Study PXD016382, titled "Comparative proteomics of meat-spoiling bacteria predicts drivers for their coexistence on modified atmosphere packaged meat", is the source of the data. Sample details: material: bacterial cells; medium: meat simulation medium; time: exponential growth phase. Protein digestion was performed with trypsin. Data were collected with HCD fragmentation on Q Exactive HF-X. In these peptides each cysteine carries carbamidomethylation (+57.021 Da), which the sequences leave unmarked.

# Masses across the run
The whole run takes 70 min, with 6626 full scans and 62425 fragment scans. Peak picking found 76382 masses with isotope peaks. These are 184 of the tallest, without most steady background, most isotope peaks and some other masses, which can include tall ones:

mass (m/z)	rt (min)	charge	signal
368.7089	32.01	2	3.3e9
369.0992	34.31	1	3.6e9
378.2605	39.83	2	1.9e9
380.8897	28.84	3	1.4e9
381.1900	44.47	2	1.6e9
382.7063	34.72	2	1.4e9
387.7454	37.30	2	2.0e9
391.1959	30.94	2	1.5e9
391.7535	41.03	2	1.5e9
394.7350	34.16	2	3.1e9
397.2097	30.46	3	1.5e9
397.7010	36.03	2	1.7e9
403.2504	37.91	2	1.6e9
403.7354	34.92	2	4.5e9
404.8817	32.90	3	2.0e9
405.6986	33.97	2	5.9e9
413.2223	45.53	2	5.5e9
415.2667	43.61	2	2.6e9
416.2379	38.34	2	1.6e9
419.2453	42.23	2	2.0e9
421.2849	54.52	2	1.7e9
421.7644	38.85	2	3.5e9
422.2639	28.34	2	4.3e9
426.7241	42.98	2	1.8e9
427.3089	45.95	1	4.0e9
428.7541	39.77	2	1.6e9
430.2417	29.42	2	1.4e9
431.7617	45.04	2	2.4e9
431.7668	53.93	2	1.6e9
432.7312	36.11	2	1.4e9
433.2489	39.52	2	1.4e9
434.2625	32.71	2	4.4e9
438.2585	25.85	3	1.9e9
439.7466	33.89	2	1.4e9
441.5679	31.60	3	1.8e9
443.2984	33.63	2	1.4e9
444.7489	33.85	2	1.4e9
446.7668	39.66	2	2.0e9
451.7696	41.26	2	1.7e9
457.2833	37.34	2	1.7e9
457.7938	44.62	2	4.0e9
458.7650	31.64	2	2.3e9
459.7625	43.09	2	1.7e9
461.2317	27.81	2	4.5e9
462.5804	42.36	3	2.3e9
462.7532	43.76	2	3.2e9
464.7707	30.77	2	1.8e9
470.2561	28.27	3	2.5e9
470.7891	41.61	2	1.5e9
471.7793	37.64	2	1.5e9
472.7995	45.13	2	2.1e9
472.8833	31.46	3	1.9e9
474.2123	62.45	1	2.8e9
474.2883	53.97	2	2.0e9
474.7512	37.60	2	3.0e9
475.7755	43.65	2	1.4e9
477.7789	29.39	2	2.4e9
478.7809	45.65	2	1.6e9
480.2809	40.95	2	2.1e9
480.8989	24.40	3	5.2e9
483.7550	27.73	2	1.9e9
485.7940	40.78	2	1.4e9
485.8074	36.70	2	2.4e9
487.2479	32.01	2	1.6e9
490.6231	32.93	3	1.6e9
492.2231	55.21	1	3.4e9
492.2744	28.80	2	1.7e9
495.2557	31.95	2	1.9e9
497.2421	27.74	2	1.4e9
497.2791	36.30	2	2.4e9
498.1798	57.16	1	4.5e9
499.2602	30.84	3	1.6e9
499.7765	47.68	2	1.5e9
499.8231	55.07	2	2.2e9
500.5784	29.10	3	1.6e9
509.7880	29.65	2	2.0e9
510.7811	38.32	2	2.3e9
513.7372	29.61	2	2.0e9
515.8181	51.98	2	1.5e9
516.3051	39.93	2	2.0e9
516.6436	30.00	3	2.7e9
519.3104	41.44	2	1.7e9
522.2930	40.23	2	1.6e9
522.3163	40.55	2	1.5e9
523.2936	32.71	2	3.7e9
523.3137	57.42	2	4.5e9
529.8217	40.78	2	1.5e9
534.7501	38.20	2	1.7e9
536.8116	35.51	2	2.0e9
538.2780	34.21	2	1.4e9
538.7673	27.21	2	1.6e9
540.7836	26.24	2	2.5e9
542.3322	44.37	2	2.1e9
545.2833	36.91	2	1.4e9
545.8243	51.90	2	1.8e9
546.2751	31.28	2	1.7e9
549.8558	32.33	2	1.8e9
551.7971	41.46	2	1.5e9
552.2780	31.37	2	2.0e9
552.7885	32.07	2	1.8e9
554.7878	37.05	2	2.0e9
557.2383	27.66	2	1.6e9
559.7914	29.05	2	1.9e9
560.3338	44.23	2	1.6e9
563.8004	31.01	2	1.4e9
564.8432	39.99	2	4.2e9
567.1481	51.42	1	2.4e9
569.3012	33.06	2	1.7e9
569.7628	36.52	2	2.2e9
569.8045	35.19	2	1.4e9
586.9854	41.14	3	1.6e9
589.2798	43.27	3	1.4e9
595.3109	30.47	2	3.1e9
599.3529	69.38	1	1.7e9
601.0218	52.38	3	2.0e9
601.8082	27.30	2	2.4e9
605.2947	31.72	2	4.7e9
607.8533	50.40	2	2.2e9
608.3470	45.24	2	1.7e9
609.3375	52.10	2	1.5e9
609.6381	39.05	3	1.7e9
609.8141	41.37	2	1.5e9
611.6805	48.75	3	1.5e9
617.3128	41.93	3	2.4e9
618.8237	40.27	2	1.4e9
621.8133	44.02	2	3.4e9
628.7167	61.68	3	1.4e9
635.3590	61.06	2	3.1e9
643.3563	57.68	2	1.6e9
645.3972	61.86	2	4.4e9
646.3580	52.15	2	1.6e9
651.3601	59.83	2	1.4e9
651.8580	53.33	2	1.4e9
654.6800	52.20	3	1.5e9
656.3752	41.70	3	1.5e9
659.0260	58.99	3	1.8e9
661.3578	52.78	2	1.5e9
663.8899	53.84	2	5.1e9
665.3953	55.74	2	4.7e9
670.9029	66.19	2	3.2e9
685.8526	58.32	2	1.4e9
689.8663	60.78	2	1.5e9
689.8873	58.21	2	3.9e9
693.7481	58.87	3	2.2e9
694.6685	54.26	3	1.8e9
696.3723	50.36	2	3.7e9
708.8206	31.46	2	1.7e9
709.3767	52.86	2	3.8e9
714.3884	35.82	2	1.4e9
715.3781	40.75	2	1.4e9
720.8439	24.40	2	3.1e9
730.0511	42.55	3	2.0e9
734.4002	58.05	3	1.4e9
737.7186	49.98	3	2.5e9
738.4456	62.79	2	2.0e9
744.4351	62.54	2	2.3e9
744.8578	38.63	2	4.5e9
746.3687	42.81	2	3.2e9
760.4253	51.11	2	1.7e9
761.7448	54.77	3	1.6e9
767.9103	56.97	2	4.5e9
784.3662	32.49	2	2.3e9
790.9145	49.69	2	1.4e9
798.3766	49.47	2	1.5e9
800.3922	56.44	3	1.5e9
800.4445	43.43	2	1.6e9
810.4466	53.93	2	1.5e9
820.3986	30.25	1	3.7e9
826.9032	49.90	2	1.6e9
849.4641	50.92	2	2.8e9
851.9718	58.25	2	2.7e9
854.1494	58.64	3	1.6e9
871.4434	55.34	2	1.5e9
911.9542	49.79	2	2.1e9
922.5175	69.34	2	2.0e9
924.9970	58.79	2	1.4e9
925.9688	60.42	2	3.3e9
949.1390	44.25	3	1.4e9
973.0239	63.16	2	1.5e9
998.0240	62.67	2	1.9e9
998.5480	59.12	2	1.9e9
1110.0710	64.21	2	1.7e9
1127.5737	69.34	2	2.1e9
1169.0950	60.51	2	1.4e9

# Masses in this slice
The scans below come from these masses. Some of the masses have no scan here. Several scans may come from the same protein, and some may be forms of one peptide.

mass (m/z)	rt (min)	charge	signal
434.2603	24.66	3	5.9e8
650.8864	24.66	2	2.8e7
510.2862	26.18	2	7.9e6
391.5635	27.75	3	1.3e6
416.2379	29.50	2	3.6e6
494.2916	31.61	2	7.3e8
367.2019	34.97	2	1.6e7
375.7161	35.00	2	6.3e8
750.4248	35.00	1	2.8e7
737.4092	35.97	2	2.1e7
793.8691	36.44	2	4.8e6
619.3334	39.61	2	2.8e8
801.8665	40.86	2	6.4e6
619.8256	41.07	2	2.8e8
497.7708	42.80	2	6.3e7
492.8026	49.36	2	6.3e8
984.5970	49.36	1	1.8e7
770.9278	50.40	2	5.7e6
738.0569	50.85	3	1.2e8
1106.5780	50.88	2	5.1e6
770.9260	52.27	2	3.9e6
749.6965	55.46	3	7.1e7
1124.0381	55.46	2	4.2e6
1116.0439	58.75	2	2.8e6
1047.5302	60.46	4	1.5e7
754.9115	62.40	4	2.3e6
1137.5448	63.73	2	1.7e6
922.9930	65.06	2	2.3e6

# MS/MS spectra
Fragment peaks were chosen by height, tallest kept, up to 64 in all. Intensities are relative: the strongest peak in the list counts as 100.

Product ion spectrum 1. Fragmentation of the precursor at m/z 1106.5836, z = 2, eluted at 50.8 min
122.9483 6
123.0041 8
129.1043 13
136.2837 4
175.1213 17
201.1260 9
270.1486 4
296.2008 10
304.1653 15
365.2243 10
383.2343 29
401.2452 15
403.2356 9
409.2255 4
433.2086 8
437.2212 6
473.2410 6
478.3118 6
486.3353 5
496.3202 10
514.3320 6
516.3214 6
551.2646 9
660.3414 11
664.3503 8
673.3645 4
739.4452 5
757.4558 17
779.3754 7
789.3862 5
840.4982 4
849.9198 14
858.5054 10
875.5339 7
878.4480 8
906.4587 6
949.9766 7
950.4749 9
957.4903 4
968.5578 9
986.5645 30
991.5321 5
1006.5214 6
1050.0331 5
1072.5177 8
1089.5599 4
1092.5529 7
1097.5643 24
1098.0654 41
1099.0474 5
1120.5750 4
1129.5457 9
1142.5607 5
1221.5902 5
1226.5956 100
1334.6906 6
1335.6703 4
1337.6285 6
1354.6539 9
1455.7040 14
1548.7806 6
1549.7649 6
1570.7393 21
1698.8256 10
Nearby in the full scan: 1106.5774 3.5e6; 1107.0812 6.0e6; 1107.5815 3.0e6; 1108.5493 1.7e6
Candidate: ISLSIKDTQPGPWENIEER
Match confidence: 0.99
Source protein: 30S ribosomal protein S1 (rpsA, A0AAW9K3U8)
Interpreted peaks: 175.1213 is y1 | 201.1260 is b2 | 296.2008 is b3-H2O | 304.1653 is y2 | 383.2343 is b4-H2O | 401.2452 is b4 | 433.2086 is y3 | 473.2410 is int. KDTQ | 486.3353 is a5 | 496.3202 is b5-H2O | 514.3320 is b5 | 660.3414 is y5 | 739.4452 is b7-H2O | 757.4558 is b7 | 789.3862 is y6 | 840.4982 is b8-H2O | 849.9198 is y14++ | 858.5054 is b8 | 906.4587 is y15++ | 949.9766 is y16++ | 950.4749 is y16++ M+1 | 968.5578 is b9-H2O | 986.5645 is b9 | 1006.5214 is y17++ | 1050.0331 is y18++ | 1072.5177 is y8 | 1097.5643 is precursor-H2O++ | 1098.0654 is precursor-NH3++ | 1129.5457 is y9 | 1226.5956 is y10 | 1337.6285 is y11-NH3 | 1354.6539 is y11 | 1455.7040 is y12 | 1570.7393 is y13 | 1698.8256 is y14
Further peaks fit a co-eluting peptide: LGEHNIDVLEGNEQFINAAK, charge 2, m/z 1106.07; its peaks: 403.2356 is y4 | 437.2212 is b4 | 516.3214 is y5 | 551.2646 is b5 | 664.3503 is b6 | 779.3754 is b7 | 878.4480 is b8 | 991.5321 is b9 | 1120.5750 is b10

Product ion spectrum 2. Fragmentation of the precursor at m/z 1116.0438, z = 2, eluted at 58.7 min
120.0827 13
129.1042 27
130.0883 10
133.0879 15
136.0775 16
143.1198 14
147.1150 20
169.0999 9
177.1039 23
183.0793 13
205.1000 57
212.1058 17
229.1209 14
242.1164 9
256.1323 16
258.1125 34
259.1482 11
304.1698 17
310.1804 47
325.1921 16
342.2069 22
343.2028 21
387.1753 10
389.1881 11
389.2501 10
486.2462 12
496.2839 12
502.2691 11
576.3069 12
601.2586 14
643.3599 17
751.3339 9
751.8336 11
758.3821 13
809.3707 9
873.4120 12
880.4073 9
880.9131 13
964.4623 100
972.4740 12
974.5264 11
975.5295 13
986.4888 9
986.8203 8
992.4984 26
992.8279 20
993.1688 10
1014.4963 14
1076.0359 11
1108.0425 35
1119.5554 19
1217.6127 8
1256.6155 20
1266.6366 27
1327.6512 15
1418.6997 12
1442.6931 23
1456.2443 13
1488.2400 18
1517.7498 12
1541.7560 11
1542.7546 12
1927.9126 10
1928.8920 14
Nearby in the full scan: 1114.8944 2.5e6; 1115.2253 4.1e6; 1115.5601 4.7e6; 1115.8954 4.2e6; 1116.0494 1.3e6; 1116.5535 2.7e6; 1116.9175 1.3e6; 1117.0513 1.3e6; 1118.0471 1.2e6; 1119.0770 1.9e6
Candidate: GFVPASMVDAHFVDDFSVYK
Match confidence: 0.99
Source protein: 30S ribosomal protein S1 (rpsA, A0AAW9K3U8)
Interpreted peaks: 120.0827 is imm. F | 129.1042 is y1-H2O | 130.0883 is y1-NH3 | 136.0775 is imm. Y | 147.1150 is y1 | 177.1039 is a2 | 205.1000 is b2 | 256.1323 is int. PAS | 304.1698 is b3 | 310.1804 is y2 | 387.1753 is int. PASM | 389.1881 is int. ASMV | 486.2462 is int. PASMV | 496.2839 is y4 | 643.3599 is y5 | 758.3821 is y6 | 873.4120 is y7 | 964.4623 is y17++ | 972.4740 is y8 | 1119.5554 is y9 | 1256.6155 is y10 | 1327.6512 is y11 | 1541.7560 is y13 | 1542.7546 is y13 M+1 | 1927.9126 is y17

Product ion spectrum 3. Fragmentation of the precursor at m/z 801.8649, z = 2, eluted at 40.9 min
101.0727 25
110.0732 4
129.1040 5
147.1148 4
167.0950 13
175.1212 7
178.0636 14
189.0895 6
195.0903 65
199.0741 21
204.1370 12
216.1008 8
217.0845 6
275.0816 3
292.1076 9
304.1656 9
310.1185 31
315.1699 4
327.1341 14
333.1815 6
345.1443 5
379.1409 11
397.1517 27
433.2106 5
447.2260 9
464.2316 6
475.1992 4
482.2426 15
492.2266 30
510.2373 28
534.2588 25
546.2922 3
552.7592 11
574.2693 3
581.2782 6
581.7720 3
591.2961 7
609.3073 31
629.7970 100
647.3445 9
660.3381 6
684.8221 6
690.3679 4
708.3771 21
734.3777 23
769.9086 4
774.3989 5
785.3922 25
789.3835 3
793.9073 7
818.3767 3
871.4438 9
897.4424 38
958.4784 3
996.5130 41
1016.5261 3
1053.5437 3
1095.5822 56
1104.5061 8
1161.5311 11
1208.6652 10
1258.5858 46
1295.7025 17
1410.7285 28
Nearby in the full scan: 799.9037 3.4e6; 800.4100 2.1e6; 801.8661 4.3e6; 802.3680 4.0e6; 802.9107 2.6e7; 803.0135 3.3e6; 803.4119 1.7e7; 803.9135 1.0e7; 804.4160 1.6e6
Against scan 1, the neutral mass is about 609.44 Da lighter. Shared peaks include that scan's y1, y2, y3, y5 and y6.
Candidate: DTQPGPW(diox)ENIEER
Match confidence: 0.85
Source protein: 30S ribosomal protein S1 (rpsA, A0AAW9K3U8)
Interpreted peaks: 101.0727 is imm. Q | 175.1212 is y1 | 189.0895 is a2 | 199.0741 is b2-H2O | 217.0845 is b2 | 304.1656 is y2 | 327.1341 is b3-H2O | 345.1443 is b3 | 433.2106 is y3 | 546.2922 is y4 | 552.7592 is y8++ | 629.7970 is y10++ | 660.3381 is y5 | 684.8221 is y11-H2O++ | 789.3835 is y6 | 1104.5061 is y8 | 1161.5311 is y9 | 1258.5858 is y10

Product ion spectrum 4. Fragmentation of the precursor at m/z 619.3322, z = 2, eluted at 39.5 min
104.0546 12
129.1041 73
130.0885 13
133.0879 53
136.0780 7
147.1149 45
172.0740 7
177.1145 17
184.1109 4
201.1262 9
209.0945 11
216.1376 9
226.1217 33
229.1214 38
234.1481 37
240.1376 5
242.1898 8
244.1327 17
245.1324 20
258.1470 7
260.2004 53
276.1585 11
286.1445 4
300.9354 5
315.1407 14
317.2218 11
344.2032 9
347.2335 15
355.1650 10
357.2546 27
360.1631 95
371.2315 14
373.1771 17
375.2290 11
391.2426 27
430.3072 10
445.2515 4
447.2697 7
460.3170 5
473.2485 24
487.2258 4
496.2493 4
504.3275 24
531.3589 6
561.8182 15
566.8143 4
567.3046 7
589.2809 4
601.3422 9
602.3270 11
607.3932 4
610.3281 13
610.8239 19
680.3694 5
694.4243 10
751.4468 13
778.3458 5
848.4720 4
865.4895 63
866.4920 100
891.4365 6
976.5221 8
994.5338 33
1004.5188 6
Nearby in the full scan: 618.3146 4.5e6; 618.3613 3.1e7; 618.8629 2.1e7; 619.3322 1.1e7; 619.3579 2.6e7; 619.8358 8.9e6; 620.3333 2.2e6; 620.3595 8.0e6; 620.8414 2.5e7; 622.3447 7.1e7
Candidate: DKENGSFLLSK
Match confidence: 0.99
Source protein: 30S ribosomal protein S1 (rpsA, A0AAW9K3U8)
Interpreted peaks: 129.1041 is y1-H2O | 130.0885 is y1-NH3 | 147.1149 is y1 | 216.1376 is a2 | 226.1217 is b2-H2O | 234.1481 is y2 | 244.1327 is b2 | 347.2335 is y3 | 355.1650 is b3-H2O | 373.1771 is b3 | 460.3170 is y4 | 487.2258 is b4 | 561.8182 is y10++ | 607.3932 is y5 | 610.3281 is precursor-H2O++ | 610.8239 is precursor-NH3++ | 694.4243 is y6 | 751.4468 is y7 | 778.3458 is b7 | 865.4895 is y8 | 891.4365 is b8 | 976.5221 is y9-H2O | 994.5338 is y9 | 1004.5188 is b9

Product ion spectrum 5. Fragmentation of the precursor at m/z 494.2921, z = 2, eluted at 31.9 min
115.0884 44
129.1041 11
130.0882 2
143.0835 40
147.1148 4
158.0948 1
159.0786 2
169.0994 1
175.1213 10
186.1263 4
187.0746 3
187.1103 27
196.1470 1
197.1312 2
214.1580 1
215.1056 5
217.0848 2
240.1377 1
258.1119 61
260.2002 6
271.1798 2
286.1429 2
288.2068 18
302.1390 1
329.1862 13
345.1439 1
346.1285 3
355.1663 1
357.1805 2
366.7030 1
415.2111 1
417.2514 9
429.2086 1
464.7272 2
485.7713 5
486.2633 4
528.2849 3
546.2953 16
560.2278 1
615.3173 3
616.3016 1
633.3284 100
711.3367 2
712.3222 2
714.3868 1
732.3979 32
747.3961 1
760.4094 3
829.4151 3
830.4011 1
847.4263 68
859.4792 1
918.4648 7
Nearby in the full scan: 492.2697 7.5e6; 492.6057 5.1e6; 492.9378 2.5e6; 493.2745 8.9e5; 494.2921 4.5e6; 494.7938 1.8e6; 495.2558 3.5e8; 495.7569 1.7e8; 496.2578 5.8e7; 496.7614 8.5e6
Candidate: KVWEGIQK
Match confidence: 0.65
Lower-ranked matches: VRLDSELR (0.10)
Source protein: 30S ribosomal protein S1 (rpsA, A0AAW9K3U8), if the peptide is right
Interpreted peaks (best match): 130.0882 is y1-NH3 | 147.1148 is y1 | 485.7713 is precursor-NH3++ | 760.4094 is y6 | 859.4792 is y7

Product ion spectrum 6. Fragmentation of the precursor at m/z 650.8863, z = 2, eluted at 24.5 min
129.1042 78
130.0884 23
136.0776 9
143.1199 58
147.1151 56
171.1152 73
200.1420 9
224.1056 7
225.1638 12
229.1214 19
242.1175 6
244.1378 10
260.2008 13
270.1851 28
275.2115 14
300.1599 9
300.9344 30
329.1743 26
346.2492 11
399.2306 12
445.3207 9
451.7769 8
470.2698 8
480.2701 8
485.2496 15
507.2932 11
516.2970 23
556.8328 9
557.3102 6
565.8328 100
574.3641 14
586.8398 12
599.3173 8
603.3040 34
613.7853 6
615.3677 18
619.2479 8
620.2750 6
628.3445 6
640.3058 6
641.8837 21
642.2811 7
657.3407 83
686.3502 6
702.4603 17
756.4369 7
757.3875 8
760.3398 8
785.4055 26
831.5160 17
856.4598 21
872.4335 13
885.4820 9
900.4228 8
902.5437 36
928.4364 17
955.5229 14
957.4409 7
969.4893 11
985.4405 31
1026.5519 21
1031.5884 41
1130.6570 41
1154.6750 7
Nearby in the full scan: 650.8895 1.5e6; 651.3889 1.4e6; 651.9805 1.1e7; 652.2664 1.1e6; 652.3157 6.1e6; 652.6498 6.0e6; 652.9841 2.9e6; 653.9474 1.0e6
Candidate: AVVEAEKEVAKK
Match confidence: 0.99
Source protein: 30S ribosomal protein S1 (rpsA, A0AAW9K3U8)
Interpreted peaks: 129.1042 is y1-H2O | 130.0884 is y1-NH3 | 143.1199 is a2 | 147.1151 is y1 | 171.1152 is b2 | 200.1420 is int. AK | 229.1214 is int. VE | 270.1851 is b3 | 275.2115 is y2 | 300.1599 is int. VEA | 346.2492 is y3 | 399.2306 is b4 | 445.3207 is y4 | 451.7769 is y8++ | 470.2698 is b5 | 507.2932 is y9-H2O++ | 516.2970 is y9++ | 556.8328 is y10-H2O++ | 565.8328 is y10++ | 574.3641 is y5 | 599.3173 is b6 | 615.3677 is y11++ | 641.8837 is precursor-H2O++ | 702.4603 is y6 | 856.4598 is b8 | 902.5437 is y8 | 955.5229 is b9 | 1026.5519 is b10 | 1031.5884 is y9 | 1130.6570 is y10

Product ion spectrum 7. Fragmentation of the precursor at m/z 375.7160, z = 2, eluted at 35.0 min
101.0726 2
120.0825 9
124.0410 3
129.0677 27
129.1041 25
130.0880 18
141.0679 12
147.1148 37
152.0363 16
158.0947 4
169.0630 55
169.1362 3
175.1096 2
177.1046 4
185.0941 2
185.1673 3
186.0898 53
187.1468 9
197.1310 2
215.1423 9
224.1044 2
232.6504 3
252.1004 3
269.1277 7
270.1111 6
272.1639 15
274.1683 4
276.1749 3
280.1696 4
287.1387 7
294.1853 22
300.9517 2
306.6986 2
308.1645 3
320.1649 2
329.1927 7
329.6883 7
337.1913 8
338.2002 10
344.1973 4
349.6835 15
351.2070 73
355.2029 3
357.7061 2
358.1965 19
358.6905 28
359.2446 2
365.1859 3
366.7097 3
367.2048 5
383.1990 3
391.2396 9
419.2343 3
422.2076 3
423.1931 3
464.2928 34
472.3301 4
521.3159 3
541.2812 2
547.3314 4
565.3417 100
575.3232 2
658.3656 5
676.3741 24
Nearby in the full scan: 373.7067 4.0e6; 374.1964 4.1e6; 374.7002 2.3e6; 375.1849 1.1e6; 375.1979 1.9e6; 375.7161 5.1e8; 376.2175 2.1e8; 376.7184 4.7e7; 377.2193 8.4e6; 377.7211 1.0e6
Candidate: GQTLGFK
Match confidence: 0.99
Source protein: 30S ribosomal protein S1 (rpsA, A0AAW9K3U8)
Interpreted peaks: 101.0726 is imm. Q | 120.0825 is imm. F | 129.1041 is y1-H2O | 130.0880 is y1-NH3 | 147.1148 is y1 | 158.0947 is a2 | 169.0630 is b2-NH3 | 186.0898 is b2 | 187.1468 is int. TL-CO | 197.1310 is int. TL-H2O | 215.1423 is int. TL | 232.6504 is y4++ | 269.1277 is b3-H2O | 270.1111 is b3-NH3 | 272.1639 is int. TLG | 274.1683 is y5-H2O++ | 276.1749 is y2-H2O | 287.1387 is b3 | 294.1853 is y2 | 338.2002 is y6-H2O++ | 351.2070 is y3 | 366.7097 is precursor-H2O++ | 367.2048 is precursor-NH3++ | 383.1990 is b4-NH3 | 419.2343 is int. TLGF | 464.2928 is y4 | 547.3314 is y5-H2O | 565.3417 is y5 | 676.3741 is y6-NH3

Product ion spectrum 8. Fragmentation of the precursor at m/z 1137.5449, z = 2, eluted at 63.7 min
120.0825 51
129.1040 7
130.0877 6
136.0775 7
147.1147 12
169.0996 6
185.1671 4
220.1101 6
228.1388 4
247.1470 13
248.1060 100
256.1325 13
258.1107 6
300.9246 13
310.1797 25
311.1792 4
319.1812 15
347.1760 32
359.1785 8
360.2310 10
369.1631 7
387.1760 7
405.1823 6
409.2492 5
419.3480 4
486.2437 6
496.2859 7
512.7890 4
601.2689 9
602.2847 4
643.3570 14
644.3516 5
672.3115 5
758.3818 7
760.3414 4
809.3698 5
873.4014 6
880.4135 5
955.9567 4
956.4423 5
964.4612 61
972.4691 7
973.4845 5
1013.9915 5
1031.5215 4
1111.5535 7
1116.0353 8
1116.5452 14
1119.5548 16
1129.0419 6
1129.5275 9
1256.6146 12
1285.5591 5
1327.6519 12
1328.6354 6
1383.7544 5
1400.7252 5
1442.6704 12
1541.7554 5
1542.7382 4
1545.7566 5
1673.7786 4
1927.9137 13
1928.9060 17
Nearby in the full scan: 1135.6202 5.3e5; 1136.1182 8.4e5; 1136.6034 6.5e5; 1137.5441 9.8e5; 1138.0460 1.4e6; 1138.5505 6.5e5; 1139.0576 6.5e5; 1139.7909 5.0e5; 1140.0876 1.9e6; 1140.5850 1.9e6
Against scan 2, the neutral mass is about 43.00 Da heavier. Shared peaks include scan 2's y7, y8, y9, y10, y11, y13, y17 and y17++. Moved by the same mass: scan 2's b2 to 248.1060, b3 to 347.1760.
Candidate: (carb)-GFVPASMVDAHFVDDFSVYK
Match confidence: 0.85
Source protein: 30S ribosomal protein S1 (rpsA, A0AAW9K3U8)
Interpreted peaks: 120.0825 is imm. F | 129.1040 is y1-H2O | 130.0877 is y1-NH3 | 136.0775 is imm. Y | 147.1147 is y1 | 169.0996 is int. PA | 220.1101 is a2 | 247.1470 is int. FV | 248.1060 is b2 | 256.1325 is int. PAS | 310.1797 is y2 | 319.1812 is a3 | 347.1760 is b3 | 387.1760 is int. PASM | 409.2492 is y3 | 486.2437 is int. PASMV | 496.2859 is y4 | 601.2689 is int. PASMVD | 643.3570 is y5 | 758.3818 is y6 | 873.4014 is y7 | 880.4135 is y15++ | 955.9567 is y17-NH3++ | 964.4612 is y17++ | 972.4691 is y8 | 1013.9915 is y18++ | 1119.5548 is y9 | 1129.0419 is precursor-NH3++ | 1256.6146 is y10 | 1327.6519 is y11 | 1442.6704 is y12 | 1541.7554 is y13 | 1927.9137 is y17 | 1928.9060 is y17 M+1

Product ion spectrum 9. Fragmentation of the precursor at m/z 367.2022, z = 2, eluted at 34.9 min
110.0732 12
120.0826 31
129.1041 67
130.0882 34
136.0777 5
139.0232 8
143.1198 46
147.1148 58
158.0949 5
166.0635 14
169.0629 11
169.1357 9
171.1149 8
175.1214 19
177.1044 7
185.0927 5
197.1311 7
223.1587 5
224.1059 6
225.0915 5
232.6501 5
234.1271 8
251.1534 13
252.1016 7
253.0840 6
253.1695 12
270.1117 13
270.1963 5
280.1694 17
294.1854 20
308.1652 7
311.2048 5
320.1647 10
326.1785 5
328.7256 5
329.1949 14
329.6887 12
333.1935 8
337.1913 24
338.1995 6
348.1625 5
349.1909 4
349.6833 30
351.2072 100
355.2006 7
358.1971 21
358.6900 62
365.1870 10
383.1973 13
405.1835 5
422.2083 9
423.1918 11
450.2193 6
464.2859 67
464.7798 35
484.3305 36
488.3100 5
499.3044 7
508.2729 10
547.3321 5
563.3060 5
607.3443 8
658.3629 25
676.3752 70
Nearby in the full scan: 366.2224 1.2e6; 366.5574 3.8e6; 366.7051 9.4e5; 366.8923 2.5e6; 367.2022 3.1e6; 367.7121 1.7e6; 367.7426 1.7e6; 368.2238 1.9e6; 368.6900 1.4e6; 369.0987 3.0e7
Compared with scan 7, the neutral mass is about 17.03 Da lighter. The peaks in common include that scan's y1, y2, y3 and y4++. Moved by the same mass: that scan's b2 to 169.0629, b3 to 270.1117.
Candidate: GQ(-nh3)TLGFK
Match confidence: 0.75
Source protein: 30S ribosomal protein S1 (rpsA, A0AAW9K3U8), if the peptide is right
Interpreted peaks: 120.0826 is imm. F | 129.1041 is y1-H2O | 130.0882 is y1-NH3 | 143.1198 is int. LG-CO | 147.1148 is y1 | 169.0629 is b2 | 171.1149 is int. LG | 232.6501 is y4++ | 252.1016 is b3-H2O | 253.0840 is b3-NH3 | 270.1117 is b3 | 294.1854 is y2 | 329.6887 is y6-H2O++ | 333.1935 is y3-H2O | 351.2072 is y3 | 355.2006 is a4 | 358.1971 is precursor-H2O++ | 358.6900 is precursor-NH3++ | 365.1870 is b4-H2O | 383.1973 is b4 | 422.2083 is b5-H2O | 423.1918 is b5-NH3 | 547.3321 is y5-H2O | 658.3629 is y6-H2O | 676.3752 is y6

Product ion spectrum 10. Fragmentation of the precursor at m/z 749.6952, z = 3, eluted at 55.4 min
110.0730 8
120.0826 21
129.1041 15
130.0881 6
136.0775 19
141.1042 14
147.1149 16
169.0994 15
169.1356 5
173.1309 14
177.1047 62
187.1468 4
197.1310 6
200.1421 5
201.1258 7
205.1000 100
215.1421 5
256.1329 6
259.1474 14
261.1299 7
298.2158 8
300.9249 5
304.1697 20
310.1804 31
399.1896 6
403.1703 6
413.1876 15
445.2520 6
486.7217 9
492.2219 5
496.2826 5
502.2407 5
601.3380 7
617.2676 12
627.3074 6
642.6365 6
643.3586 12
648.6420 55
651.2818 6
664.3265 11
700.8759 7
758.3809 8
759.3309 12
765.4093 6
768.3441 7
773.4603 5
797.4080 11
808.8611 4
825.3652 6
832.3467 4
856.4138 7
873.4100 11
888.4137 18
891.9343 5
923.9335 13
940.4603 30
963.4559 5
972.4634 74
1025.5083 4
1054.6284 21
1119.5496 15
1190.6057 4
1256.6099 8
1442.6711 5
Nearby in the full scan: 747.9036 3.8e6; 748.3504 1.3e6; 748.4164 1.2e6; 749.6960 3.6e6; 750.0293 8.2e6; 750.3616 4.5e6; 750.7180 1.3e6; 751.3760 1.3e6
Relative to scan 2, this peptide measures about 15.99 Da heavier. The peaks in common include scan 2's y1, y2, y4, y5, y6, y7, y9 and y10.
Candidate: GFVPASM(ox)VDAHFVDDFSVYK
Match confidence: 0.99
Source protein: 30S ribosomal protein S1 (rpsA, A0AAW9K3U8)
Interpreted peaks: 110.0730 is imm. H | 120.0826 is imm. F | 129.1041 is y1-H2O | 130.0881 is y1-NH3 | 136.0775 is imm. Y | 141.1042 is int. PA-CO | 147.1149 is y1 | 169.0994 is int. PA | 169.1356 is int. VP-CO | 177.1047 is a2 | 197.1310 is int. VP | 205.1000 is b2 | 256.1329 is int. PAS | 304.1697 is b3 | 310.1804 is y2 | 403.1703 is int. PASM(ox) | 496.2826 is y4 | 502.2407 is int. PASM(ox)V | 617.2676 is int. PASM(ox)VD | 643.3586 is y5 | 648.6420 is y17+++ | 664.3265 is y11++ | 758.3809 is y6 | 856.4138 is y15-CH4SO++ | 873.4100 is y7 | 888.4137 is y15++ | 891.9343 is y16-CH4SO++ | 923.9335 is y16++ | 963.4559 is y17-H2O++ | 1119.5496 is y9 | 1256.6099 is y10 | 1442.6711 is y12

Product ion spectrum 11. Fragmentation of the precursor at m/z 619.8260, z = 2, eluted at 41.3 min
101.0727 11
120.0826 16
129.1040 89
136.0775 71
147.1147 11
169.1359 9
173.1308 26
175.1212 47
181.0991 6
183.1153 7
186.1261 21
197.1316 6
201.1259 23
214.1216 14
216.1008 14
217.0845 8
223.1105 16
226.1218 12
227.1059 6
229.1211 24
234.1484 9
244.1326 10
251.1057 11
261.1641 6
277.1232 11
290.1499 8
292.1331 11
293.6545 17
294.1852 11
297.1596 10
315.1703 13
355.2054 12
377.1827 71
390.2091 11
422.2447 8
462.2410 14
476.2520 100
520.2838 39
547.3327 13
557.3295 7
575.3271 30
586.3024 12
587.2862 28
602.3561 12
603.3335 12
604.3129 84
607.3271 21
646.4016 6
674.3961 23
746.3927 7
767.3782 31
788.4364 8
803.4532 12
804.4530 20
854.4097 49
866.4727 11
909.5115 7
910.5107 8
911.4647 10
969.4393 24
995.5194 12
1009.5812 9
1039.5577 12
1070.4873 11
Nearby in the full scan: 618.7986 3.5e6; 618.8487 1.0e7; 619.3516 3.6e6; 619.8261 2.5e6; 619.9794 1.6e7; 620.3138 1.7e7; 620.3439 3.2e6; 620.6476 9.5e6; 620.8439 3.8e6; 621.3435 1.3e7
Candidate: DKEN(deam)GSFLLSK
Match confidence: 0.45
Source protein: 30S ribosomal protein S1 (rpsA, A0AAW9K3U8), if the peptide is right
Interpreted peaks: 120.0826 is imm. F | 129.1040 is y1-H2O | 147.1147 is y1 | 226.1218 is b2-H2O | 227.1059 is b2-NH3 | 234.1484 is y2 | 244.1326 is b2 | 866.4727 is y8 | 995.5194 is y9

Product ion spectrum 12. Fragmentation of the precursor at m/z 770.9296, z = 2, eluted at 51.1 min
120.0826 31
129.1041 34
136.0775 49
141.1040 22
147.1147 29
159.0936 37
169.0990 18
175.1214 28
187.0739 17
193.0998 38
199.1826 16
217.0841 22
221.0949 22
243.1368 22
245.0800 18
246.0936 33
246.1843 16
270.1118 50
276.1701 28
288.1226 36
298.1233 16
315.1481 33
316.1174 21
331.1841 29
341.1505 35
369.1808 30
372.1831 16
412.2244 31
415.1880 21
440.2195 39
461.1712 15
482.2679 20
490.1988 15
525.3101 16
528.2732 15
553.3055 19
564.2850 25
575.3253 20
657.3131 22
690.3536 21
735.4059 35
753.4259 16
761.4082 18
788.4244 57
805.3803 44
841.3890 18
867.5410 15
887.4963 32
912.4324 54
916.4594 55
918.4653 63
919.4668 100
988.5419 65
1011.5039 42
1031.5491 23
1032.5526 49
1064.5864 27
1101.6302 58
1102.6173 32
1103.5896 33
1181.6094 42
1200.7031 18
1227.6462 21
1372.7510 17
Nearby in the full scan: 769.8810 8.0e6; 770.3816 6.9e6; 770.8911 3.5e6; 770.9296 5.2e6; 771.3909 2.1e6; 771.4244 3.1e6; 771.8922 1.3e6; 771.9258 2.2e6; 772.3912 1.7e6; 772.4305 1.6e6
Candidate: APGDVLTVGEEVQVK
Match confidence: 0.90
Source protein: 30S ribosomal protein S1 (rpsA, A0AAW9K3U8)
Interpreted peaks: 129.1041 is y1-H2O | 141.1040 is a2 | 147.1147 is y1 | 169.0990 is b2 | 246.1843 is y2 | 270.1118 is int. PGD | 316.1174 is int. GEE | 341.1505 is b4 | 369.1808 is int. PGDV | 412.2244 is a5 | 415.1880 is int. VGEE | 440.2195 is b5 | 482.2679 is int. PGDVL | 525.3101 is a6 | 553.3055 is b6 | 735.4059 is y14++ | 753.4259 is b8 | 788.4244 is y7 | 887.4963 is y8 | 988.5419 is y9 | 1101.6302 is y10 | 1200.7031 is y11 | 1372.7510 is y13
Further peaks fit a co-eluting peptide: GYSEAILDDVAETR, charge 2, m/z 769.89; its peaks: 175.1214 is y1 | 221.0949 is b2 | 276.1701 is y2 | 575.3253 is y5 | 690.3536 is y6 | 805.3803 is y7 | 918.4653 is y8 | 1031.5491 is y9

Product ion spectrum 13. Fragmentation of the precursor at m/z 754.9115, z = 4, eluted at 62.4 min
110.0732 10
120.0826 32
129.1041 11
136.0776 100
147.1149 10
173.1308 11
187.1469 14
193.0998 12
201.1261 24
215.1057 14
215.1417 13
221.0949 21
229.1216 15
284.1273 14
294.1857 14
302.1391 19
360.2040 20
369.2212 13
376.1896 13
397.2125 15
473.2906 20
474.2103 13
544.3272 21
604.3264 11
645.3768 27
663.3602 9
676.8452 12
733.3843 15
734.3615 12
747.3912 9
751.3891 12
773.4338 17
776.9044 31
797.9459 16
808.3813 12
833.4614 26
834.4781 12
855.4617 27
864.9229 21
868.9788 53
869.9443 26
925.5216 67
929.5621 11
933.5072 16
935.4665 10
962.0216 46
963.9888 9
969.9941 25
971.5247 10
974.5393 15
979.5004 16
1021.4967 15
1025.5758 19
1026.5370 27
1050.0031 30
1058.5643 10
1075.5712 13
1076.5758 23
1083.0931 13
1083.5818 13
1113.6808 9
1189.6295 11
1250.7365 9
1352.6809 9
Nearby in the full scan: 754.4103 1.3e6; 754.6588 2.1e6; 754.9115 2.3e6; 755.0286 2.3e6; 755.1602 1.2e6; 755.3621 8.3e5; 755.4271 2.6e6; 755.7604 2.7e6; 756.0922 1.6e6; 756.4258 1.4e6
Candidate: LTNFGAFIDLGGVDGLVHISQISYNHVK with an M+2 precursor
Match confidence: 0.90
Source protein: 30S ribosomal protein S1 (rpsA, A0AAW9K3U8)
Interpreted peaks: 110.0732 is imm. H | 120.0826 is imm. F | 129.1041 is y1-H2O | 136.0776 is imm. Y | 147.1149 is y1 | 187.1469 is a2 | 215.1417 is b2 | 376.1896 is int. FID | 663.3602 is y11++ | 733.3843 is b7-H2O | 734.3615 is b7-NH3 | 747.3912 is y6 | 751.3891 is b7 | 797.9459 is y14++ | 855.4617 is y15++ | 933.5072 is y17++ | 962.0216 is y18++ | 979.5004 is b9 | 1075.5712 is y9 | 1076.5758 is y9 M+1

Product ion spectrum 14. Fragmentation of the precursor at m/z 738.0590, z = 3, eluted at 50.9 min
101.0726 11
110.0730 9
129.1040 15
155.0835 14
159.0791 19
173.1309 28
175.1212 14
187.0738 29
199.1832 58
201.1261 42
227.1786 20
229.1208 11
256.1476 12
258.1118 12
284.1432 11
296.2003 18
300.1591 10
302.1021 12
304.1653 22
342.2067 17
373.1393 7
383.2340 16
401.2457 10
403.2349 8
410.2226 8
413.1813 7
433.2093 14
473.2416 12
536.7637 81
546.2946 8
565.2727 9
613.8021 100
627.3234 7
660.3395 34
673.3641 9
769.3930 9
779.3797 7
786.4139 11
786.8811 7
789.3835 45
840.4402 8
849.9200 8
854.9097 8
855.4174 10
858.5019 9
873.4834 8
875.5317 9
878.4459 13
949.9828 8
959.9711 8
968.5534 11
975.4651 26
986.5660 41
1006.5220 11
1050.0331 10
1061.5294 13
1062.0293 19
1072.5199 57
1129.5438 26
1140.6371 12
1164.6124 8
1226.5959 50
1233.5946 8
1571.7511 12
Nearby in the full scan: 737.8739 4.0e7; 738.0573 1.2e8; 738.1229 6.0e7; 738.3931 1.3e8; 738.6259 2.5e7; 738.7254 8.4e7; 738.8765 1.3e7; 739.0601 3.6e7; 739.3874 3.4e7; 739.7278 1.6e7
The same neutral mass as scan 1, at another charge and at about the same time. Recurring here: that scan's y6, y8, y9, y10, y14++, y16++, y17++ and y18++.
Candidate: ISLSIKDTQPGPWENIEER
Match confidence: 0.99
Source protein: 30S ribosomal protein S1 (rpsA, A0AAW9K3U8)
Interpreted peaks: 101.0726 is imm. Q | 155.0835 is int. PG | 173.1309 is a2 | 175.1212 is y1 | 201.1261 is b2 | 256.1476 is int. PW-CO | 284.1432 is int. PW | 296.2003 is b3-H2O | 304.1653 is y2 | 383.2340 is b4-H2O | 401.2457 is b4 | 433.2093 is y3 | 473.2416 is int. KDTQ | 536.7637 is y8++ | 546.2946 is y4 | 565.2727 is y9++ | 613.8021 is y10++ | 660.3395 is y5 | 789.3835 is y6 | 849.9200 is y14++ | 858.5019 is b8 | 949.9828 is y16++ | 968.5534 is b9-H2O | 975.4651 is y7 | 986.5660 is b9 | 1006.5220 is y17++ | 1050.0331 is y18++ | 1072.5199 is y8 | 1129.5438 is y9 | 1140.6371 is b11 | 1226.5959 is y10
Further peaks fit a co-eluting peptide: LGEHNIDVLEGNEQFINAAK, charge 3, m/z 737.72; its peaks: 300.1591 is b3 | 403.2349 is y4 | 779.3797 is b7 | 878.4459 is b8

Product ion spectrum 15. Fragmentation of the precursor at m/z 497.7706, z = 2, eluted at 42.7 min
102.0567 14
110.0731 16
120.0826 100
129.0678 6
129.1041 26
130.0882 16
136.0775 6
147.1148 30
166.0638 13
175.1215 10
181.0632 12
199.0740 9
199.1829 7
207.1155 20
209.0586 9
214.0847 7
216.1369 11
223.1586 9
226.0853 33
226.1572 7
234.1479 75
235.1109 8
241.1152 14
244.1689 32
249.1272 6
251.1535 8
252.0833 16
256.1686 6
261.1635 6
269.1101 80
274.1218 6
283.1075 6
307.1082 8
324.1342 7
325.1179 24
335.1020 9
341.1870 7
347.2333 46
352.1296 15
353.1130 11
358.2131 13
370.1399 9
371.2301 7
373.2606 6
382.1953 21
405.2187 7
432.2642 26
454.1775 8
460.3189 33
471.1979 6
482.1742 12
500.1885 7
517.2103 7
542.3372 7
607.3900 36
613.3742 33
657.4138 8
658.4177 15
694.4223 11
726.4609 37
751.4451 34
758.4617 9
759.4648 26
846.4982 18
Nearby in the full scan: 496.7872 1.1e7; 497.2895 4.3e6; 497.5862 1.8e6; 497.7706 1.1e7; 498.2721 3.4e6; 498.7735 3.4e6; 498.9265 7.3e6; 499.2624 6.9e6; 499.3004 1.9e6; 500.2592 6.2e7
Compared with scan 4, the neutral mass is about 243.12 Da lighter. Recurring here: scan 4's y1, y2, y3, y4, y5, y6 and y7.
Candidate: ENGSFLLSK
Match confidence: 0.99
Source protein: 30S ribosomal protein S1 (rpsA, A0AAW9K3U8)
Interpreted peaks: 102.0567 is a1 | 120.0826 is imm. F | 129.1041 is y1-H2O | 130.0882 is y1-NH3 | 147.1148 is y1 | 207.1155 is int. SF-CO | 216.1369 is y2-H2O | 226.0853 is b2-H2O | 234.1479 is y2 | 235.1109 is int. SF | 261.1635 is int. FL | 283.1075 is b3-H2O | 347.2333 is y3 | 370.1399 is b4-H2O | 405.2187 is int. GSFL | 460.3189 is y4 | 517.2103 is b5-H2O | 607.3900 is y5 | 694.4223 is y6 | 751.4451 is y7

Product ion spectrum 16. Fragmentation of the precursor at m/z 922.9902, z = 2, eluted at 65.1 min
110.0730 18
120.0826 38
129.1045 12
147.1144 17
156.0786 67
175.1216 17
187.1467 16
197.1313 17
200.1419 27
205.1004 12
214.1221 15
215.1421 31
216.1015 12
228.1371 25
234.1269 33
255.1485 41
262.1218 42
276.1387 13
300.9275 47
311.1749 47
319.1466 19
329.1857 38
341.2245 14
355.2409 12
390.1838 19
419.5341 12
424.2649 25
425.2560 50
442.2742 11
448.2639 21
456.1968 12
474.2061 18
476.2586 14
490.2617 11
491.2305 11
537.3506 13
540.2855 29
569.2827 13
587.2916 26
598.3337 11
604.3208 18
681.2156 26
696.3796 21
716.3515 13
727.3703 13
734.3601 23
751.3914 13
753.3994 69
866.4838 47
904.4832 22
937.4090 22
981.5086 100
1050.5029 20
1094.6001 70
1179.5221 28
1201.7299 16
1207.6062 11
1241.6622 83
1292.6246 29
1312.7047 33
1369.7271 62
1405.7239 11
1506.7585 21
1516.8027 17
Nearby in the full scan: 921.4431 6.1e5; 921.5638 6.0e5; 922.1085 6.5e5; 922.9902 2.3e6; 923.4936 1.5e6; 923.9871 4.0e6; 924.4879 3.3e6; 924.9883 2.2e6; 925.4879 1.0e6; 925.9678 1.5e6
Candidate: LTNFGAFIDLGGVDGLVH
Match confidence: 0.99
Source protein: 30S ribosomal protein S1 (rpsA, A0AAW9K3U8)
Interpreted peaks: 110.0730 is imm. H | 120.0826 is imm. F | 156.0786 is y1 | 187.1467 is a2 | 197.1313 is b2-H2O | 205.1004 is int. FG | 214.1221 is int. GGV | 215.1421 is b2 | 216.1015 is int. TN | 228.1371 is int. LGG | 234.1269 is int. NF-CO | 255.1485 is y2 | 262.1218 is int. NF | 276.1387 is int. FGA | 311.1749 is b3-H2O | 319.1466 is int. NFG | 329.1857 is b3 | 390.1838 is int. NFGA | 425.2560 is y4 | 448.2639 is a4 | 476.2586 is b4 | 540.2855 is y5 | 587.2916 is b6-NH3 | 604.3208 is b6 | 696.3796 is y7 | 734.3601 is b7-NH3 | 751.3914 is b7 | 753.3994 is y8 | 866.4838 is y9 | 981.5086 is y10 | 1094.6001 is y11 | 1241.6622 is y12 | 1312.7047 is y13 | 1369.7271 is y14 | 1516.8027 is y15

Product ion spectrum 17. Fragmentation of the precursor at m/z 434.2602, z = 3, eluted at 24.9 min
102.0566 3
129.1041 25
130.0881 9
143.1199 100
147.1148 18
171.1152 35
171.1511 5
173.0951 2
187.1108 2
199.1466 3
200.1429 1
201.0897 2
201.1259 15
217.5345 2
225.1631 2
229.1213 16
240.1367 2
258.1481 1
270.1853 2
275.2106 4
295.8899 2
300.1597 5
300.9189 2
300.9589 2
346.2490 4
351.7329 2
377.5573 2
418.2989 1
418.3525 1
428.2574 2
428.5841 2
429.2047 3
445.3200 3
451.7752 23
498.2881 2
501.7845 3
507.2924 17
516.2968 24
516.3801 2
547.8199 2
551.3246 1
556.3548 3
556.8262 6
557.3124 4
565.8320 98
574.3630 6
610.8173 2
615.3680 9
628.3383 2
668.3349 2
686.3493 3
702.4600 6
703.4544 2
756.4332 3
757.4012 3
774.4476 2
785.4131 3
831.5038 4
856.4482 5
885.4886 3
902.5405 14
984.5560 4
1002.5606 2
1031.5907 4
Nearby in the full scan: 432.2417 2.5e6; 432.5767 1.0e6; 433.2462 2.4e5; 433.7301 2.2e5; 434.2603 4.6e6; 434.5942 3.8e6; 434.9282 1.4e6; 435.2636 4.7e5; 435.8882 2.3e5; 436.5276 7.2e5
Same neutral mass as scan 6, in a different charge state and at about the same time. Recurring here: that scan's y5, y6, y8, y8++, y9, y9++, y10++ and y11++.
Candidate: AVVEAEKEVAKK
Match confidence: 0.99
Source protein: 30S ribosomal protein S1 (rpsA, A0AAW9K3U8)
Interpreted peaks: 102.0566 is imm. E | 129.1041 is y1-H2O | 130.0881 is y1-NH3 | 143.1199 is a2 | 147.1148 is y1 | 171.1152 is b2 | 171.1511 is int. VV-CO | 173.0951 is int. EA-CO | 199.1466 is int. VV | 200.1429 is int. AK | 201.0897 is int. EA | 201.1259 is int. VE-CO | 229.1213 is int. VE | 240.1367 is int. EK-H2O | 258.1481 is int. EK | 270.1853 is b3 | 275.2106 is y2 | 300.1597 is int. VEA | 346.2490 is y3 | 351.7329 is y6++ | 377.5573 is y10+++ | 428.2574 is precursor-H2O+++ | 428.5841 is precursor-NH3+++ | 429.2047 is int. VEAE | 445.3200 is y4 | 451.7752 is y8++ | 507.2924 is y9-H2O++ | 516.2968 is y9++ | 556.3548 is y5-H2O | 556.8262 is y10-H2O++ | 565.8320 is y10++ | 574.3630 is y5 | 615.3680 is y11++ | 702.4600 is y6 | 831.5038 is y7 | 856.4482 is b8 | 902.5405 is y8 | 1031.5907 is y9

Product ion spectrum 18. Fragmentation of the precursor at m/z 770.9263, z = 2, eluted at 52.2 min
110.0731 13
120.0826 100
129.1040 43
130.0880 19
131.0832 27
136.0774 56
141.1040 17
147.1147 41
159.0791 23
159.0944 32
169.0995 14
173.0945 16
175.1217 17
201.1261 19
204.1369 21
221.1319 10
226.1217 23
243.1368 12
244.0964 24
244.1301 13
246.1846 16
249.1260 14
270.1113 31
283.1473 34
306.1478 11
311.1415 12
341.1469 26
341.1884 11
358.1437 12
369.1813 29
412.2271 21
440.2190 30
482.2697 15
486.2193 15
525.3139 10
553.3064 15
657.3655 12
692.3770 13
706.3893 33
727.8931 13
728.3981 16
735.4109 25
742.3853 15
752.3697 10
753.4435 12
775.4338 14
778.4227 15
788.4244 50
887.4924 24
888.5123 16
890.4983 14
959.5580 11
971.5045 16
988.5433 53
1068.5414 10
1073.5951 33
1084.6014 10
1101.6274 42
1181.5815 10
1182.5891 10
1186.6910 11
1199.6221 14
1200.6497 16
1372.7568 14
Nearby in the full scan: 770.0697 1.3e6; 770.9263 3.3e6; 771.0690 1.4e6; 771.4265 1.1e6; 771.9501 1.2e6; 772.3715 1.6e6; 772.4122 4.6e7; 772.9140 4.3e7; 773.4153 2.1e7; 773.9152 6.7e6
Same precursor as scan 12. Recurring here: scan 12's b6, y1, y2, y7, y8, y9, y10 and y13.
Candidate: APGDVLTVGEEVQVK
Match confidence: 0.99
Source protein: 30S ribosomal protein S1 (rpsA, A0AAW9K3U8)
Interpreted peaks: 129.1040 is y1-H2O | 130.0880 is y1-NH3 | 141.1040 is a2 | 147.1147 is y1 | 169.0995 is b2 | 226.1217 is b3 | 246.1846 is y2 | 270.1113 is int. PGD | 341.1469 is b4 | 369.1813 is int. PGDV | 412.2271 is a5 | 440.2190 is b5 | 482.2697 is int. PGDVL | 525.3139 is a6 | 553.3064 is b6 | 735.4109 is b8-H2O | 788.4244 is y7 | 887.4924 is y8 | 988.5433 is y9 | 1068.5414 is b11 | 1084.6014 is y10-NH3 | 1101.6274 is y10 | 1372.7568 is y13

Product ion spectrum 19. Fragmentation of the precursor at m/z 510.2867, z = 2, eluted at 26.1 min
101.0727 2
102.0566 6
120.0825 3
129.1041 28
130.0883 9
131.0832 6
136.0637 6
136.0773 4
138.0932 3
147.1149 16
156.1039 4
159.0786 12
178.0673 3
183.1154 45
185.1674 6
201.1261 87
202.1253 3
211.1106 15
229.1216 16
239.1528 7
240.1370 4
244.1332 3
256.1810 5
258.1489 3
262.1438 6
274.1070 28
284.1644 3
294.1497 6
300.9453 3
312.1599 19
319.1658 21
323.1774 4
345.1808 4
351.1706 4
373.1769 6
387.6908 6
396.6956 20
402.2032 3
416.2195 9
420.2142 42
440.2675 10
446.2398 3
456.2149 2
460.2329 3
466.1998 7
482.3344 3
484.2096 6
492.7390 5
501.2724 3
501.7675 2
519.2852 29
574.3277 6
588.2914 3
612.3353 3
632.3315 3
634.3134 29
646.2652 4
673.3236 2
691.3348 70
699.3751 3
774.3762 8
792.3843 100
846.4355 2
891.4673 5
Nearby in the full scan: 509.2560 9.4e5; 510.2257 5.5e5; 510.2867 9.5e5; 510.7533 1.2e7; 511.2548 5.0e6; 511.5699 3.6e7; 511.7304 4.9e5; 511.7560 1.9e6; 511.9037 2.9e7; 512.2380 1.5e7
Candidate: KVW(diox)EGIQK
Match confidence: 0.90
Source protein: 30S ribosomal protein S1 (rpsA, A0AAW9K3U8)
Interpreted peaks: 101.0727 is imm. Q | 102.0566 is imm. E | 129.1041 is y1-H2O | 130.0883 is y1-NH3 | 147.1149 is y1 | 258.1489 is y2-NH3 | 387.6908 is y6-H2O++ | 396.6956 is y6++ | 446.2398 is b3 | 501.2724 is precursor-H2O++ | 501.7675 is precursor-NH3++ | 574.3277 is y5 | 774.3762 is y6-H2O | 792.3843 is y6 | 891.4673 is y7

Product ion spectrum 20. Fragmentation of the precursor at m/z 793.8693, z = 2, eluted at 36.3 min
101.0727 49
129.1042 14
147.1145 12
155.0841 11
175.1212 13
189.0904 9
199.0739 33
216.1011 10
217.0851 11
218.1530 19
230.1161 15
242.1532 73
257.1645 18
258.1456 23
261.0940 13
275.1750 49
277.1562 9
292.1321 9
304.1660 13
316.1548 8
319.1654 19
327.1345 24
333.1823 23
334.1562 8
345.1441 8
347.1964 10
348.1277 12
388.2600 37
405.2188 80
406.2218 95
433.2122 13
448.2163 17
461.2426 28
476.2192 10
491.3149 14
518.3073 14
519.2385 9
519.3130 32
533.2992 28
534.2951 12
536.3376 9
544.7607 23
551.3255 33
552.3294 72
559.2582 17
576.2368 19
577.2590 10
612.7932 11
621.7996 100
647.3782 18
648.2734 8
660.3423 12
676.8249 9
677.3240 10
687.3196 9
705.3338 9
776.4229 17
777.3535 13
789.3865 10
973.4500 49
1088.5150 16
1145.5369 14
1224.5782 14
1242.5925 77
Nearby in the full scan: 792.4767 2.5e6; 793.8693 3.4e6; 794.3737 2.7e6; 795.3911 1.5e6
Against scan 3, this peptide measures about 15.99 Da lighter. Recurring here: scan 3's b2, b3, y1, y2, y3, y5 and y6. Moved by the same mass, divided by the ion's charge: that scan's y8 to 1088.5150, y8++ to 544.7607, y9 to 1145.5369, y10 to 1242.5925, y10++ to 621.7996.
Candidate: DTQPGPW(ox)ENIEER
Match confidence: 0.70
Source protein: 30S ribosomal protein S1 (rpsA, A0AAW9K3U8), if the peptide is right
Interpreted peaks: 101.0727 is imm. Q | 175.1212 is y1 | 189.0904 is a2 | 199.0739 is b2-H2O | 217.0851 is b2 | 304.1660 is y2 | 327.1345 is b3-H2O | 345.1441 is b3 | 433.2122 is y3 | 544.7607 is y8++ | 559.2582 is int. W(ox)ENI | 612.7932 is y10-H2O++ | 621.7996 is y10++ | 660.3423 is y5 | 676.8249 is y11-H2O++ | 677.3240 is y11-H2O++ M+1 | 789.3865 is y6 | 973.4500 is y7-H2O | 1088.5150 is y8 | 1145.5369 is y9 | 1224.5782 is y10-H2O | 1242.5925 is y10

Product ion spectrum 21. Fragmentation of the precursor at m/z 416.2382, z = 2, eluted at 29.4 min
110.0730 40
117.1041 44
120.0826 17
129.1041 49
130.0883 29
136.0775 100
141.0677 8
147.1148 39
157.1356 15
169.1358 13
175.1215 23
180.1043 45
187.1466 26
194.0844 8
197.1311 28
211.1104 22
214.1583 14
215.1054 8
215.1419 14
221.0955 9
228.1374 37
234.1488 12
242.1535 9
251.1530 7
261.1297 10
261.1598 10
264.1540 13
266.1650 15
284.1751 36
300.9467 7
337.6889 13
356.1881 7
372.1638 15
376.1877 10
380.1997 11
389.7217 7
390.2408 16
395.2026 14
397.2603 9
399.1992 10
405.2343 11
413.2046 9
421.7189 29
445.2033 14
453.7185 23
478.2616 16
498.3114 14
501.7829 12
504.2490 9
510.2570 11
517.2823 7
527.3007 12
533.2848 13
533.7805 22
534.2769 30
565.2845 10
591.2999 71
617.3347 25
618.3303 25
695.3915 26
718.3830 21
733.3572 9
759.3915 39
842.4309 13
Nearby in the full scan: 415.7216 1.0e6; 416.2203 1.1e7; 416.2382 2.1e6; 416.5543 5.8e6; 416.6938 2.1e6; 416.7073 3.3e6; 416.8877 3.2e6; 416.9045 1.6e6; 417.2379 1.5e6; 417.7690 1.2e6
Candidate: LTIQDNK
Match confidence: 0.70
Lower-ranked matches: LTLQDNK (0.30)
Source protein: 30S ribosomal protein S1 (rpsA, A0AAW9K3U8)
Interpreted peaks (best match): 129.1041 is y1-H2O | 130.0883 is y1-NH3 | 147.1148 is y1 | 187.1466 is a2 | 197.1311 is b2-H2O | 215.1419 is b2 | 261.1598 is y2 | 376.1877 is y3 | 504.2490 is y4 | 617.3347 is y5 | 718.3830 is y6

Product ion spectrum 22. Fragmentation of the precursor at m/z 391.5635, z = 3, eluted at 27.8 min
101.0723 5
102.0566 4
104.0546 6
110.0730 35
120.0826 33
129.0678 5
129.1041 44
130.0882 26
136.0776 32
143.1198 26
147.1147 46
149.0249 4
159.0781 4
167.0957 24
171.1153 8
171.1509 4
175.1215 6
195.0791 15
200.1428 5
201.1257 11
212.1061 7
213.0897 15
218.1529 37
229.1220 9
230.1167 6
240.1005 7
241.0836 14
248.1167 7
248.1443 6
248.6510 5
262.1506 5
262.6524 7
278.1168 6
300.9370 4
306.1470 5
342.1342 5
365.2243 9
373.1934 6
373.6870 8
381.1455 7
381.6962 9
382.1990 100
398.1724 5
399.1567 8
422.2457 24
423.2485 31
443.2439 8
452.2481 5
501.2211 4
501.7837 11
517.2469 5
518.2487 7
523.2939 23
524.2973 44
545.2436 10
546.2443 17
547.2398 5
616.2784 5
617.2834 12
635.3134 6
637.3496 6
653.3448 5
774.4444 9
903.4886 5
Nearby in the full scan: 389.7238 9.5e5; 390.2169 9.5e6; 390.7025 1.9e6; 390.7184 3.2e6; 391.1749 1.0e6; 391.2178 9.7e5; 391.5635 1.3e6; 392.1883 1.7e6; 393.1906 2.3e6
Compared with scan 6, this peptide measures about 128.09 Da lighter. The peaks in common include scan 6's b2 and y1. Moved by the same mass, divided by the ion's charge: scan 6's y3 to 218.1529 (y2 here), y8 to 774.4444 (y7 here), y9 to 903.4886 (y8 here), y9++ to 452.2481 (y8++ here), y10++ to 501.7837 (y9++ here).
Candidate: AVVEAEKEVAK
Match confidence: 0.90
Source protein: 30S ribosomal protein S1 (rpsA, A0AAW9K3U8)
Interpreted peaks: 102.0566 is imm. E | 129.1041 is y1-H2O | 130.0882 is y1-NH3 | 143.1198 is a2 | 147.1147 is y1 | 171.1153 is b2 | 200.1428 is y2-H2O | 201.1257 is y2-NH3 | 218.1529 is y2 | 443.2439 is y8-H2O++ | 452.2481 is y8++ | 501.7837 is y9++ | 774.4444 is y7 | 903.4886 is y8

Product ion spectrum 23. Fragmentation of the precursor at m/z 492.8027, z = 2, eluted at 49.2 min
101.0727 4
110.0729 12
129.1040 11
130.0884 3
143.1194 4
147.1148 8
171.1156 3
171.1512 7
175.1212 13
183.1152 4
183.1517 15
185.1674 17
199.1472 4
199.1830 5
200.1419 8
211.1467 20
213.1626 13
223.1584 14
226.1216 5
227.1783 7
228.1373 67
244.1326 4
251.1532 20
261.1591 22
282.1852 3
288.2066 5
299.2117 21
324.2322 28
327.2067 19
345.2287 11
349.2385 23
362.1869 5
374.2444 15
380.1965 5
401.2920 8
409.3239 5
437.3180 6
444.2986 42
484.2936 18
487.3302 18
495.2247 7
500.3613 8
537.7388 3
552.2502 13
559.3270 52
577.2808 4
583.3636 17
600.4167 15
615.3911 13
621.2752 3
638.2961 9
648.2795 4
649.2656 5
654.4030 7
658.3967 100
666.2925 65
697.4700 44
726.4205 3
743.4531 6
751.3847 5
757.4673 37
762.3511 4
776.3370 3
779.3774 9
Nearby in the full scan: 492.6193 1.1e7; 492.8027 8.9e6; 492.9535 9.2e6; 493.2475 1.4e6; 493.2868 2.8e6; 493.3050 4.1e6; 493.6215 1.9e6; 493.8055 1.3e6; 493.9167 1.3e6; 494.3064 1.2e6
Candidate: GGLVVDVGIR
Match confidence: 0.99
Source protein: 30S ribosomal protein S1 (rpsA, A0AAW9K3U8)
Interpreted peaks: 175.1212 is y1 | 200.1419 is a3 | 228.1373 is b3 | 288.2066 is y2 | 299.2117 is a4 | 327.2067 is b4 | 345.2287 is y3 | 444.2986 is y4 | 484.2936 is precursor-NH3++ | 559.3270 is y5 | 658.3967 is y6 | 757.4673 is y7
Further peaks fit a co-eluting peptide: HIEDGNLPLLINK, charge 3, m/z 492.62; its peaks: 147.1148 is y1 | 251.1532 is b2 | 261.1591 is y2 | 374.2444 is y3 | 380.1965 is b3 | 487.3302 is y4 | 495.2247 is b4 | 552.2502 is b5 | 600.4167 is y5 | 666.2925 is b6 | 697.4700 is y6 | 779.3774 is b7

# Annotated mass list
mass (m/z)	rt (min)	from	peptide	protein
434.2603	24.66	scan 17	AVVEAEKEVAKK	rpsA
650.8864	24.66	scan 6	AVVEAEKEVAKK	rpsA
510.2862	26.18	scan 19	KVW(diox)EGIQK	rpsA
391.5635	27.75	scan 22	AVVEAEKEVAK	rpsA
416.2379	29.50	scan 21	LTIQDNK (I or L uncertain)	rpsA
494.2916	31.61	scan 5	KVWEGIQK (uncertain)	rpsA, if the peptide is right
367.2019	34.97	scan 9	GQ(-nh3)TLGFK (uncertain)	rpsA, if the peptide is right
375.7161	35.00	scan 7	GQTLGFK	rpsA
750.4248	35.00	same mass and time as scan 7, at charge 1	GQTLGFK	rpsA
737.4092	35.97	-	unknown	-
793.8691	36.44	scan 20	DTQPGPW(ox)ENIEER (uncertain)	rpsA, if the peptide is right
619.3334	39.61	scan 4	DKENGSFLLSK	rpsA
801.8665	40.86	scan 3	DTQPGPW(diox)ENIEER	rpsA
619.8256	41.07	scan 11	DKEN(deam)GSFLLSK (only a guess)	rpsA, if the peptide is right
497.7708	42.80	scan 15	ENGSFLLSK	rpsA
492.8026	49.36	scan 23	GGLVVDVGIR	rpsA
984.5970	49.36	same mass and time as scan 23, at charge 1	GGLVVDVGIR	rpsA
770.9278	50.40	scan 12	APGDVLTVGEEVQVK	rpsA
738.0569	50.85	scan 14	ISLSIKDTQPGPWENIEER	rpsA
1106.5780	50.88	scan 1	ISLSIKDTQPGPWENIEER	rpsA
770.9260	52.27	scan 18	APGDVLTVGEEVQVK	rpsA
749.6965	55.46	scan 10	GFVPASM(ox)VDAHFVDDFSVYK	rpsA
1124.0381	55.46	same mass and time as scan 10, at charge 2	GFVPASM(ox)VDAHFVDDFSVYK	rpsA
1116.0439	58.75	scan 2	GFVPASMVDAHFVDDFSVYK	rpsA
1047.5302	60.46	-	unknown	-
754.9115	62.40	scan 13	LTNFGAFIDLGGVDGLVHISQISYNHVK with an M+2 precursor	rpsA
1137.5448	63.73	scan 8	(carb)-GFVPASMVDAHFVDDFSVYK	rpsA
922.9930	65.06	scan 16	LTNFGAFIDLGGVDGLVH	rpsA

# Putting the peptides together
- Scans 1, 2, 3, 4, 6, 7, 8, 10, 12, 13, 14, 15, 16, 17, 18, 19, 21, 22 and 23: 14 peptides of 30S ribosomal protein S1 (rpsA, A0AAW9K3U8). These scans cover residues 32-38, 86-96, 103-110, 128-164, 181-192, 211-253 and 264-282 of its 402 residues. Scans 5, 9, 11 and 20 may belong here too.